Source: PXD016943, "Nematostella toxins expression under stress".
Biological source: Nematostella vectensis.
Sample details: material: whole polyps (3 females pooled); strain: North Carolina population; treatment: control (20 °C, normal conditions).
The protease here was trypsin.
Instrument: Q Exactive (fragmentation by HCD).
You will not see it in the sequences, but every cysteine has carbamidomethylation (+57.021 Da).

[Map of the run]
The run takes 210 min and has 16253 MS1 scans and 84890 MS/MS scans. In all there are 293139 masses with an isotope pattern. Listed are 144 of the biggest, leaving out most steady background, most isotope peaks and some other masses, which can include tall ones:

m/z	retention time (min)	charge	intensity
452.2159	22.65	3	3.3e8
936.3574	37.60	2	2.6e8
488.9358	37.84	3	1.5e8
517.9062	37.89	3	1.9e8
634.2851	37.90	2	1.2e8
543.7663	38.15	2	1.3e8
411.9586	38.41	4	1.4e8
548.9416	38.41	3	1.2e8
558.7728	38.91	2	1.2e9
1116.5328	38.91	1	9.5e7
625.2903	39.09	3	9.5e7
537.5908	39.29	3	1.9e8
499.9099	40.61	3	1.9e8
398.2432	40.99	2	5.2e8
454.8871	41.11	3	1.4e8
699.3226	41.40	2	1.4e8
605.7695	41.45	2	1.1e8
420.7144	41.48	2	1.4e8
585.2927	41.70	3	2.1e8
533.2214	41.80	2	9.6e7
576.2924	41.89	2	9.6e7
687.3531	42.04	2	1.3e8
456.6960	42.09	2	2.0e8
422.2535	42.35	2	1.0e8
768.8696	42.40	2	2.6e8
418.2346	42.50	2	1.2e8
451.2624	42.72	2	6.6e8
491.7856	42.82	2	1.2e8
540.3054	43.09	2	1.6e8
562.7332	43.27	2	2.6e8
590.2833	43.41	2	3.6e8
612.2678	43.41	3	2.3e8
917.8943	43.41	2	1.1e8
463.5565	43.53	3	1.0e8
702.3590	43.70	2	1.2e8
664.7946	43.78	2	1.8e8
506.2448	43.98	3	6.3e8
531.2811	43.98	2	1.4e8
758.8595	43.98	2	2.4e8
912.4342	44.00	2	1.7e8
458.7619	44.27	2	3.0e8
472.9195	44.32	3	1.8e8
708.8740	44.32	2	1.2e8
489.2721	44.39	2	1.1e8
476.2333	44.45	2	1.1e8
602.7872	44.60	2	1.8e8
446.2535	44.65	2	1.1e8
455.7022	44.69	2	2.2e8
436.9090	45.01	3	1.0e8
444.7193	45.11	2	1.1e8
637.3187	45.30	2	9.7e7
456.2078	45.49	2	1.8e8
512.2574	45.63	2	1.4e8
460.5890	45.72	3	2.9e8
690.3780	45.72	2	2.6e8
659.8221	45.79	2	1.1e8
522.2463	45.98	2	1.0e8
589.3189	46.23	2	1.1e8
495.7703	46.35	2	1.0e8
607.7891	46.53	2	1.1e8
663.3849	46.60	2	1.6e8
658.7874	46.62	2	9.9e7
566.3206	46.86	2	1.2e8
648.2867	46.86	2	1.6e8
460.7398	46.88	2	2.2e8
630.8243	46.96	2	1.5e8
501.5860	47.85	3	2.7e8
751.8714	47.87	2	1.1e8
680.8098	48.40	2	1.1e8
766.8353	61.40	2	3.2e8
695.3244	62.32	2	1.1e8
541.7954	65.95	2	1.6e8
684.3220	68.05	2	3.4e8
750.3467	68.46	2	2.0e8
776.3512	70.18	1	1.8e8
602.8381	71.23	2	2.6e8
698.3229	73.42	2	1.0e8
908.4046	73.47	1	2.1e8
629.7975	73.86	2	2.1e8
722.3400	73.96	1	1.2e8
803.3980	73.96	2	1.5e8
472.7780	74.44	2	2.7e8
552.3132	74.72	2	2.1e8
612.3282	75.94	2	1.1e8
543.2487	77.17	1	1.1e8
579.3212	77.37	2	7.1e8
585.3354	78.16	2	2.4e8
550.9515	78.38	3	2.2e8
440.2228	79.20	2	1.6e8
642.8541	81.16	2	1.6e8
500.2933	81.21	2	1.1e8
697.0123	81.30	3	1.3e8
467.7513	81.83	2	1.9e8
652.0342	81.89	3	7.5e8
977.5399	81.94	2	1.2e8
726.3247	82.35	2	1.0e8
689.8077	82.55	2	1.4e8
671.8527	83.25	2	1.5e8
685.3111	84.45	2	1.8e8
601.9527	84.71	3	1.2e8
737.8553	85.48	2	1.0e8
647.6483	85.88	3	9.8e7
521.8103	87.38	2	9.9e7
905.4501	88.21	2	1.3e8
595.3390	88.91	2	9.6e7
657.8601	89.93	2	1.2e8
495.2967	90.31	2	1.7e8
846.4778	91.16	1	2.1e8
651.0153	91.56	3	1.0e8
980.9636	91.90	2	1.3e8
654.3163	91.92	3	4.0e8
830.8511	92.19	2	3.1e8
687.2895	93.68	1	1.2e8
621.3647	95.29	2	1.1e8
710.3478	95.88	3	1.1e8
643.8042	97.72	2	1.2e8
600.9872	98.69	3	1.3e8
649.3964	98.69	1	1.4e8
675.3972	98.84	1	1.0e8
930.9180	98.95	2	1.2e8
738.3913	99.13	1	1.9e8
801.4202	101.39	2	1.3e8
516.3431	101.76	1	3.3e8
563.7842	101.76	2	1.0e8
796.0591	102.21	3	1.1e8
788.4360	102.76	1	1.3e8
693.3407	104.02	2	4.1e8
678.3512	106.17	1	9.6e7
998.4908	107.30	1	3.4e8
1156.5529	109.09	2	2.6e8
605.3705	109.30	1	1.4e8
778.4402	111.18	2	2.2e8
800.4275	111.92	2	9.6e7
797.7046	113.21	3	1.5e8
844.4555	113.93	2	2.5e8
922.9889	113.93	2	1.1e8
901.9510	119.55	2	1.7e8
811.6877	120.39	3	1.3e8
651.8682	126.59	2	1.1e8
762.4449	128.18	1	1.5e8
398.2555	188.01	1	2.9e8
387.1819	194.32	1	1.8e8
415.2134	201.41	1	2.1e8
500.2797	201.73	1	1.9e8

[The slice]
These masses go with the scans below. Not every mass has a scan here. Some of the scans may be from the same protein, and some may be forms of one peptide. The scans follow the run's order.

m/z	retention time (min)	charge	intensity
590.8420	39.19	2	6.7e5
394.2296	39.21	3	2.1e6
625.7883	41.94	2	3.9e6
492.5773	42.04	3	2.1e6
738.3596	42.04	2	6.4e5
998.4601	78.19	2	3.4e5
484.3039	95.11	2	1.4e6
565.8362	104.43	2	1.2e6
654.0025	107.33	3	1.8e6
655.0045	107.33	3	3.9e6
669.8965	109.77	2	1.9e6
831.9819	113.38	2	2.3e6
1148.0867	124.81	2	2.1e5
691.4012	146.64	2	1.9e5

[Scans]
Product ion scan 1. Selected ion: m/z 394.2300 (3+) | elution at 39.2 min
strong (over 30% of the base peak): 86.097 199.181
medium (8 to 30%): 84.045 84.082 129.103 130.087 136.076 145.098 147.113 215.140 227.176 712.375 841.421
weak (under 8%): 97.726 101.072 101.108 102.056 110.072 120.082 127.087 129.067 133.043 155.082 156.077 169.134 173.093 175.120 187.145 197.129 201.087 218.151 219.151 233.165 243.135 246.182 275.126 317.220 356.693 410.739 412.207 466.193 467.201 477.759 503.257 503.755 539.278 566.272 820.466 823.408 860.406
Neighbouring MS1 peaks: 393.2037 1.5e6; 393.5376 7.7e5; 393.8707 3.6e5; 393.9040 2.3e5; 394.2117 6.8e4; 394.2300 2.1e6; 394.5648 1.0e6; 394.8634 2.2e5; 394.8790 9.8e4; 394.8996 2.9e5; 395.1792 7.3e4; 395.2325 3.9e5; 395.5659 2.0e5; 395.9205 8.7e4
Proposed peptide: IILEGNSHAVK [0.99]
Protein: Peptidase M14 domain-containing protein (NEMVEDRAFT_v1g836, A7SWF6)
Fragment assignments: 84.045 immonium E-H2O, 84.082 immonium K-NH3, 86.097 immonium L/I, 101.108 immonium K, 102.056 immonium E, 110.072 immonium H, 129.103 y1-H2O+, 130.087 y1-NH3+, 147.113 y1+, 199.181 a2+, 215.140 int LE-CO, 227.176 b2+, 243.135 int LE, 246.182 y2+, 317.220 y3+, 356.693 y7++, 412.207 y8-H2O++, 477.759 y9++, 712.375 y7+, 823.408 y8-H2O+, 841.421 y8+

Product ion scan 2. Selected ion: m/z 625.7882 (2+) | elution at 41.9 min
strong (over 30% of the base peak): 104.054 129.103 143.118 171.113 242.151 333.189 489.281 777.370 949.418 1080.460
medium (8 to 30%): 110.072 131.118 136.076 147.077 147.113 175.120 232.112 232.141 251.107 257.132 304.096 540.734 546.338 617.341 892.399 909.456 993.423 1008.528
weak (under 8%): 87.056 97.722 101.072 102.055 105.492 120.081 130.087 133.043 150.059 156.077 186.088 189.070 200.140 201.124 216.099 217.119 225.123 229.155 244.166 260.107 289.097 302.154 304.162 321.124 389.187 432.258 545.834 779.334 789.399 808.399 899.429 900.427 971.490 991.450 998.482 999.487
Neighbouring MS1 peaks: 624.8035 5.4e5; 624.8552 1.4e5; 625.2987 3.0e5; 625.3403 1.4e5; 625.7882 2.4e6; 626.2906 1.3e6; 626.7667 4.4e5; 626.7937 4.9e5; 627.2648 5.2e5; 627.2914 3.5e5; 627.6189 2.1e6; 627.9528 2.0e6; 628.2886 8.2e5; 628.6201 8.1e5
Proposed peptide: AVMGDCQGVTGR [0.99]
Protein: Peptidase M14 domain-containing protein (NEMVEDRAFT_v1g836, A7SWF6)
Fragment assignments: 101.072 immonium Q, 104.054 immonium M, 133.043 immonium C(cam), 143.118 a2+, 171.113 b2+, 175.120 y1+, 186.088 int QG, 189.070 int MG, 201.124 int VT, 232.141 y2+, 289.097 int CQ, 302.154 b3+, 304.096 int MGD, 333.189 y3+, 389.187 y7++, 432.258 y4+, 489.281 y5+, 540.734 y10++, 617.341 y6+, 777.370 y7+, 892.399 y8+, 949.418 y9+, 1080.460 y10+

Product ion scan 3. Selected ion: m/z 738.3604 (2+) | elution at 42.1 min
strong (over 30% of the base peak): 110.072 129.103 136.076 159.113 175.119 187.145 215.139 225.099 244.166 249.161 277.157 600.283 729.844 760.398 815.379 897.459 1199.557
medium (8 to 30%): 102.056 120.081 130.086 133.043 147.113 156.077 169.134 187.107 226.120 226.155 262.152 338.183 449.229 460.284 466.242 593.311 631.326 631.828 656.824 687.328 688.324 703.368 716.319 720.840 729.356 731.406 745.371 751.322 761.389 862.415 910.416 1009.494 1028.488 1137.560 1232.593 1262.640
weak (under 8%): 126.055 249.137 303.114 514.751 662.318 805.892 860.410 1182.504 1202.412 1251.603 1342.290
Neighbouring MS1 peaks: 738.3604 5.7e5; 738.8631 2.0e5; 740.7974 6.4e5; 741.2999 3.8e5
Proposed peptide: YIGNMHGNEVVSR [0.99]
Protein: Peptidase M14 domain-containing protein (NEMVEDRAFT_v1g836, A7SWF6)
Fragment assignments: 102.056 immonium E, 110.072 immonium H, 136.076 immonium Y, 159.113 int VS-CO, 175.119 y1+, 187.107 int VS, 249.161 a2+, 262.152 y2+, 277.157 b2+, 303.114 int GNM, 449.229 y8++, 460.284 y4+, 514.751 y9++, 600.283 y11++, 656.824 y12++, 688.324 a6+, 703.368 y6+, 716.319 b6+, 729.356 precursor-H2O++, 729.844 precursor-NH3++, 760.398 y7+, 897.459 y8+, 1028.488 y9+, 1199.557 y11+

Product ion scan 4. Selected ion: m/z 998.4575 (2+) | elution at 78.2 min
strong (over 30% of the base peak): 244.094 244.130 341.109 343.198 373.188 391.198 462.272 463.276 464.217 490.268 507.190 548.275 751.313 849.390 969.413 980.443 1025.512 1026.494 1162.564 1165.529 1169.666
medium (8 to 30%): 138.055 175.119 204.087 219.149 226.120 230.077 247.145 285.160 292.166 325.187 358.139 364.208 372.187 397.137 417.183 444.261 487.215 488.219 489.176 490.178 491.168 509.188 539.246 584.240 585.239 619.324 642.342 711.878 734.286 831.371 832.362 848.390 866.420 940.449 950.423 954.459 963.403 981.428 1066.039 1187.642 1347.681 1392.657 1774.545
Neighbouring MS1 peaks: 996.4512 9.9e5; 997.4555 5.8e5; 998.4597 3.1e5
Proposed peptide: DKECDAIHPGYGFLSER as its M+2 isotope [0.55] or something unlisted [0.45]
Protein: a variant or close relative of Pyruvate carboxylase (NEMVEDRAFT_v1g178585, A7RIZ1), if the peptide is right
Fragment assignments: 175.119 y1+, 226.120 b2-H2O+, 244.130 b2+, 373.188 y3-H2O+, 391.198 y3+, 832.362 b7+, 969.413 b8+, 1025.512 y9+, 1162.564 y10+

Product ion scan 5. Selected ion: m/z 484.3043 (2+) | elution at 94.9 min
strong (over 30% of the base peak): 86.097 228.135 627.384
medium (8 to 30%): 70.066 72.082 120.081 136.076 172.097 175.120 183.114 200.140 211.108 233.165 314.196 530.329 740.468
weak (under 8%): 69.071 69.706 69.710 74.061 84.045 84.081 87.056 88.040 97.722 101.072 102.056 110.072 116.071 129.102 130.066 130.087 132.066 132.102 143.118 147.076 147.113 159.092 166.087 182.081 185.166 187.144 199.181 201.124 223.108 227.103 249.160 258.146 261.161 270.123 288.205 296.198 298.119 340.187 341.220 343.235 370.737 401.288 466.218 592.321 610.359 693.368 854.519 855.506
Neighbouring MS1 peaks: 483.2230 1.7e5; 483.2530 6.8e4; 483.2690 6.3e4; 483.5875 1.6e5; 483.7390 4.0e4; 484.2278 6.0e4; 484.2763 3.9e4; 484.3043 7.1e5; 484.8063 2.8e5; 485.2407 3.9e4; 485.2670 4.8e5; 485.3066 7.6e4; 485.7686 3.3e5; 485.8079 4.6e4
Proposed peptide: LNIPEIIR [0.99]
Protein: Pyruvate carboxylase (NEMVEDRAFT_v1g178585, A7RIZ1)
Fragment assignments: 70.066 immonium P, 84.045 immonium E-H2O, 86.097 immonium L/I, 87.056 immonium N, 102.056 immonium E, 175.120 y1+, 200.140 a2+, 211.108 b2-NH3+, 227.103 int PE, 228.135 b2+, 288.205 y2+, 314.196 y5++, 340.187 int IPE, 341.220 b3+, 370.737 y6++, 401.288 y3+, 530.329 y4+, 610.359 y5-NH3+, 627.384 y5+, 740.468 y6+, 854.519 y7+

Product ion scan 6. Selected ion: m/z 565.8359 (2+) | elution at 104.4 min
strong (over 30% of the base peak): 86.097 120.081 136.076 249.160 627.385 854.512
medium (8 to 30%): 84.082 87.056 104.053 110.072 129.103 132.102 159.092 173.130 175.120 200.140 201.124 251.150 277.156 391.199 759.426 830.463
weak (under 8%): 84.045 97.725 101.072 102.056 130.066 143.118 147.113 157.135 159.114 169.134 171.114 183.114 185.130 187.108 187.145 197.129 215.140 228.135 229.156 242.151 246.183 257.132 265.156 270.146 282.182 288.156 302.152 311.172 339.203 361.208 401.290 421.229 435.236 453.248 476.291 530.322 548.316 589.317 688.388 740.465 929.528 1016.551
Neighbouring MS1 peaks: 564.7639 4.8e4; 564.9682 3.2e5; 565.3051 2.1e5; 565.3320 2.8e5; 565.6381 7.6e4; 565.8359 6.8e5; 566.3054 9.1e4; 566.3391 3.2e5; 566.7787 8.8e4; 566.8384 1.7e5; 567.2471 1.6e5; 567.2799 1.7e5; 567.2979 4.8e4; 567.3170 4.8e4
Compared with scan 5, this peptide measures about 163.06 Da heavier. Recurring here: that scan's y1+, y3+, y5+, y6+ and y7+. Shifted by that mass: that scan's b2+ to 391.199 (b3+ here).
Proposed peptide: YLNIPEIIR [0.99]
Protein: Pyruvate carboxylase (NEMVEDRAFT_v1g178585, A7RIZ1)
Fragment assignments: 84.045 immonium E-H2O, 86.097 immonium L/I, 87.056 immonium N, 102.056 immonium E, 136.076 immonium Y, 175.120 y1+, 200.140 int LN-CO, 228.135 int LN, 249.160 a2+, 277.156 b2+, 391.199 b3+, 401.290 y3+, 627.385 y5+, 740.465 y6+, 854.512 y7+

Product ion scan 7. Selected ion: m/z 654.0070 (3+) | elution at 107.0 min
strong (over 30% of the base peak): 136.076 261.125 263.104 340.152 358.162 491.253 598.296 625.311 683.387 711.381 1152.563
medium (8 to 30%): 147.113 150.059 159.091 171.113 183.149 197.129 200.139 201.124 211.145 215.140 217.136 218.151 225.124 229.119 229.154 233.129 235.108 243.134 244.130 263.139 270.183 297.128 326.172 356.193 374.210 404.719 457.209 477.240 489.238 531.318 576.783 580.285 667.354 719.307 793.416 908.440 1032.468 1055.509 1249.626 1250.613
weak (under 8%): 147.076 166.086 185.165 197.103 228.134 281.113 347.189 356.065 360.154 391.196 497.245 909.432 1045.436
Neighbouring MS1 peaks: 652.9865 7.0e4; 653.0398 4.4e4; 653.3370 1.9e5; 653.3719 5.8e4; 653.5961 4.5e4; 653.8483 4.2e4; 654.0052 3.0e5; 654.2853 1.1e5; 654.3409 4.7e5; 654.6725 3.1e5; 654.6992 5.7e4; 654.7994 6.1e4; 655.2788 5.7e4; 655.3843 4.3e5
Proposed peptide: GRPGETLPPFDFDALEAK [0.90]
Protein: a variant or close relative of Pyruvate carboxylase (NEMVEDRAFT_v1g178585, A7RIZ1)
Fragment assignments: 147.113 y1+, 197.103 b2-NH3+, 200.139 y2-H2O+, 201.124 y2-NH3+, 218.151 y2+, 347.189 y3+, 356.193 b7++, 360.154 int PFD, 404.719 b8++, 457.209 int PPFD, 497.245 b5+, 531.318 y5+, 576.783 y10++, 580.285 b6-H2O+, 598.296 b6+, 625.311 y11++, 683.387 a7+, 711.381 b7+, 719.307 int PPFDFD, 793.416 y7+, 908.440 y8+, 1055.509 y9+, 1152.563 y10+, 1249.626 y11+

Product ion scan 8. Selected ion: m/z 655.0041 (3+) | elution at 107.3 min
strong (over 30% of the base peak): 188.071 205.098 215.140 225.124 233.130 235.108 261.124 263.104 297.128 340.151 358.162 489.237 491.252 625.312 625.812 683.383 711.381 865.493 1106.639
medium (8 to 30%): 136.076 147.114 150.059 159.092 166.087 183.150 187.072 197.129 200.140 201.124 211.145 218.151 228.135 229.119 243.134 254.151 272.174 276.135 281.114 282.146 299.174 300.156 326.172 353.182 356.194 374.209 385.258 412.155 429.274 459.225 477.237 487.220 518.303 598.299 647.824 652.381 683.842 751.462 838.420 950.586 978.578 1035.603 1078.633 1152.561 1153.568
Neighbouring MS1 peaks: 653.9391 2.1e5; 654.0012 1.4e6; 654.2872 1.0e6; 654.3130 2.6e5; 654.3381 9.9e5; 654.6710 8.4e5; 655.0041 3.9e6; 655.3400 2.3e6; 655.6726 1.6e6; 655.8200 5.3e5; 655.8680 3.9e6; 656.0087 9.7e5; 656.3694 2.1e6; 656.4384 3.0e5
Proposed peptide: GRPGETLPPFDFDALEAK as its M+3 isotope [0.70] or something unlisted [0.30]
Protein: a variant or close relative of Pyruvate carboxylase (NEMVEDRAFT_v1g178585, A7RIZ1), if the peptide is right
Fragment assignments: 147.114 y1+, 200.140 y2-H2O+, 201.124 y2-NH3+, 218.151 y2+, 356.194 b7++, 598.299 b6+, 625.312 y11++, 625.812 y11++ isotope, 683.383 a7+, 711.381 b7+, 1152.561 y10+, 1153.568 y10+ isotope

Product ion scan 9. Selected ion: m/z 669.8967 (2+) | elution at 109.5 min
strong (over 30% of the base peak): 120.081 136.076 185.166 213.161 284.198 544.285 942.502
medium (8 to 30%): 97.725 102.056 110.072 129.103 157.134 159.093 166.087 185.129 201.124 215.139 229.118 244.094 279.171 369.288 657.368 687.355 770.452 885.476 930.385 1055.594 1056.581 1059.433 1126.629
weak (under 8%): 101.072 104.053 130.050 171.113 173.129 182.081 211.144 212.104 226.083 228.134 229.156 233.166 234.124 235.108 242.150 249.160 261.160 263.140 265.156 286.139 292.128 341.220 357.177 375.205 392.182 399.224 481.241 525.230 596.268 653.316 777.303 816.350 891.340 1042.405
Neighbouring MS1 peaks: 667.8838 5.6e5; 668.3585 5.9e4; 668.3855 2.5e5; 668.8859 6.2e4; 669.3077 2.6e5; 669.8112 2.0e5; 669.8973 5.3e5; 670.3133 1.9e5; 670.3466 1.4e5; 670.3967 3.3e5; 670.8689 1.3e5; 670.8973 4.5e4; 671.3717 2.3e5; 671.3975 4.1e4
Proposed peptide: VLAIGDLLPNGTR [0.99]
Protein: a variant or close relative of Pyruvate carboxylase (NEMVEDRAFT_v1g178585, A7RIZ1)
Fragment assignments: 157.134 int LA-CO, 171.113 int IG, 185.129 int LA, 185.166 a2+, 201.124 int DL-CO, 211.144 int LP, 212.104 int PN, 213.161 b2+, 229.118 int DL, 242.150 int AIG, 284.198 b3+, 286.139 int IGD, 357.177 int AIGD, 399.224 int IGDL, 544.285 y5+, 657.368 y6+, 770.452 y7+, 885.476 y8+, 942.502 y9+, 1055.594 y10+, 1126.629 y11+

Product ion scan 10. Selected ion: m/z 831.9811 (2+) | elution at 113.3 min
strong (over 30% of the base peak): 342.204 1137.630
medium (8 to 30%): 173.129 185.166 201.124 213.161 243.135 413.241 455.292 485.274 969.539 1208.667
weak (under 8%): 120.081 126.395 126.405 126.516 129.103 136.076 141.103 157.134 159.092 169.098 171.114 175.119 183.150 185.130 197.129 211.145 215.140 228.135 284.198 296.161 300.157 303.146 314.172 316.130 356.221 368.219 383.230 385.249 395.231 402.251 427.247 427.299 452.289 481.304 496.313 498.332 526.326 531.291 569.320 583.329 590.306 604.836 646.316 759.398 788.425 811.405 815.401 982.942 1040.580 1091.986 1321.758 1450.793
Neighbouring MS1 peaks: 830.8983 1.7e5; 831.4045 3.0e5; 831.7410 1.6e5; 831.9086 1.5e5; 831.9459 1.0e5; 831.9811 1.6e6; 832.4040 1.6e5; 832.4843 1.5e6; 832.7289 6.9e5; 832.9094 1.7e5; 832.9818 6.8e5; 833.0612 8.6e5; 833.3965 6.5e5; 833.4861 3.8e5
Proposed peptide: VIEIAPAPLLDENIR [0.99]
Protein: a variant or close relative of Pyruvate carboxylase (NEMVEDRAFT_v1g178585, A7RIZ1)
Fragment assignments: 141.103 int AP-CO, 157.134 int IA-CO, 169.098 int AP, 175.119 y1+, 183.150 int PL-CO, 185.130 int IA, 185.166 a2+, 211.145 int PL, 213.161 b2+, 215.140 int IE-CO, 228.135 int NI, 243.135 int IE, 296.161 int EIA-H2O, 314.172 int EIA, 342.204 b3+, 356.221 int IEI, 402.251 y3+, 455.292 b4+, 485.274 y8++, 498.332 a5+, 526.326 b5+, 531.291 y4+, 569.320 y10++, 604.836 y11++, 646.316 y5+, 759.398 y6+, 969.539 y8+, 1040.580 y9+, 1137.630 y10+, 1208.667 y11+, 1321.758 y12+, 1450.793 y13+

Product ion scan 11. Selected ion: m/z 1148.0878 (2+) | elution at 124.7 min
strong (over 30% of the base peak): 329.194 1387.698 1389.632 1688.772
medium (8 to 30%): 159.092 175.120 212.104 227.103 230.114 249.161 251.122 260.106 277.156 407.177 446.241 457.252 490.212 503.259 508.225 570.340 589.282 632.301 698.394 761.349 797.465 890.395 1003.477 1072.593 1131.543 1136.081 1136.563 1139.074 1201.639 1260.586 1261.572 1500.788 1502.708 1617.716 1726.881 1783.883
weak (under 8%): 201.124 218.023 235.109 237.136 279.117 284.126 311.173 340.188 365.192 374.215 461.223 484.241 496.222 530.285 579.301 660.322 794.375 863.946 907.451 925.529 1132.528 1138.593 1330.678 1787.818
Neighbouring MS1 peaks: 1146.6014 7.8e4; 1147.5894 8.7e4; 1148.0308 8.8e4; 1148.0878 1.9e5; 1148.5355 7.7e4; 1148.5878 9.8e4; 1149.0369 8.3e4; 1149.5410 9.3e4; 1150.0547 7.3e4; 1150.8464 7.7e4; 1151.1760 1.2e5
Proposed peptide: LYFSGPEIGEEFQVQLQPGR as its M+1 isotope [0.99]
Protein: a variant or close relative of Pyruvate carboxylase (NEMVEDRAFT_v1g178585, A7RIZ1)
Fragment assignments: 175.120 y1+, 227.103 int PE, 235.109 int FS, 249.161 a2+, 277.156 b2+, 284.126 int GPE, 329.194 y3+, 340.188 int PEI, 457.252 y4+, 503.259 int FQVQ, 570.340 y5+, 698.394 y6+, 794.375 b7+, 797.465 y7+, 863.946 y15++, 907.451 b8+, 925.529 y8+, 1072.593 y9+, 1139.074 precursor-NH3++, 1201.639 y10+, 1330.678 y11+, 1387.698 y12+, 1500.788 y13+, 1726.881 y15+, 1783.883 y16+

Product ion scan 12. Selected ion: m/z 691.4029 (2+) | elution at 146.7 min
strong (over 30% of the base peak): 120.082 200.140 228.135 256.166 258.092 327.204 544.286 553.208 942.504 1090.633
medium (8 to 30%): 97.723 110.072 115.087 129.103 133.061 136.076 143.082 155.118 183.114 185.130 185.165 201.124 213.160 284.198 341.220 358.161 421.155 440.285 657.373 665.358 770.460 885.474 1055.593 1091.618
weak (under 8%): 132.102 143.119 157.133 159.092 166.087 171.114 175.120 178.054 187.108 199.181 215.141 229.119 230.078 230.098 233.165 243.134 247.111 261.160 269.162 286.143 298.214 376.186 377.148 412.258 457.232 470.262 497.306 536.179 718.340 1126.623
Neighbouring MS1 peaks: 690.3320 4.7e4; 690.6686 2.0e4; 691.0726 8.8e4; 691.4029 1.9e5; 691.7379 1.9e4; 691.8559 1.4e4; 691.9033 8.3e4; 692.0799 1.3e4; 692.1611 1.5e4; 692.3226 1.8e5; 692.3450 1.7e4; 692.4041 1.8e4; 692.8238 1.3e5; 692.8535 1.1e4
Against scan 9, the neutral mass is about 43.01 Da heavier. Recurring here: that scan's y5+, y6+, y7+, y8+, y9+, y10+ and y11+. Moved by the same mass: that scan's b2+ to 256.166, b3+ to 327.204.
Proposed peptide: [Carbamyl]-VLAIGDLLPNGTR [0.90]
Protein: a variant or close relative of Pyruvate carboxylase (NEMVEDRAFT_v1g178585, A7RIZ1)
Fragment assignments: 115.087 a1+, 143.082 b1+, 143.119 int IG-CO, 157.133 int LA-CO, 171.114 int IG, 175.120 y1+, 185.130 int LA, 201.124 int DL-CO, 229.119 int DL, 256.166 b2+, 286.143 int IGD, 298.214 int LAI, 327.204 b3+, 440.285 b4+, 497.306 b5+, 544.286 y5+, 657.373 y6+, 770.460 y7+, 885.474 y8+, 942.504 y9+, 1055.593 y10+, 1126.623 y11+

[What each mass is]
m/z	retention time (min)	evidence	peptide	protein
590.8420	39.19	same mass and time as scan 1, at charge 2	IILEGNSHAVK	Peptidase M14 domain-containing protein (A7SWF6)
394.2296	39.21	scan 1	IILEGNSHAVK	Peptidase M14 domain-containing protein (A7SWF6)
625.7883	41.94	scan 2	AVMGDCQGVTGR	Peptidase M14 domain-containing protein (A7SWF6)
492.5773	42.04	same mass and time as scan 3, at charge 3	YIGNMHGNEVVSR	Peptidase M14 domain-containing protein (A7SWF6)
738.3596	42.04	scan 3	YIGNMHGNEVVSR	Peptidase M14 domain-containing protein (A7SWF6)
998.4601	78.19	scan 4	DKECDAIHPGYGFLSER as its M+2 isotope (uncertain)	a variant or close relative of Pyruvate carboxylase (A7RIZ1), if the peptide is right
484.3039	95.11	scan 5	LNIPEIIR	Pyruvate carboxylase (A7RIZ1)
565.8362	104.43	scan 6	YLNIPEIIR	Pyruvate carboxylase (A7RIZ1)
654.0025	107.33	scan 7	GRPGETLPPFDFDALEAK	a variant or close relative of Pyruvate carboxylase (A7RIZ1)
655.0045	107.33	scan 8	GRPGETLPPFDFDALEAK as its M+3 isotope (uncertain)	a variant or close relative of Pyruvate carboxylase (A7RIZ1), if the peptide is right
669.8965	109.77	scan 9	VLAIGDLLPNGTR	a variant or close relative of Pyruvate carboxylase (A7RIZ1)
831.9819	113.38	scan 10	VIEIAPAPLLDENIR	a variant or close relative of Pyruvate carboxylase (A7RIZ1)
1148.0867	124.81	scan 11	LYFSGPEIGEEFQVQLQPGR as its M+1 isotope	a variant or close relative of Pyruvate carboxylase (A7RIZ1)
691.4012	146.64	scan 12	[Carbamyl]-VLAIGDLLPNGTR	a variant or close relative of Pyruvate carboxylase (A7RIZ1)

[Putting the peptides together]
- Scans 1, 2 and 3: 3 peptides of Peptidase M14 domain-containing protein (NEMVEDRAFT_v1g836, A7SWF6). These scans cover residues 63-75, 118-129 and 320-330 of its 378 residues.
- Scans 5, 6, 7, 9, 10, 11 and 12: 6 peptides of Pyruvate carboxylase (NEMVEDRAFT_v1g178585, A7RIZ1) or of its close relatives. Scans 4 and 8 may belong here too.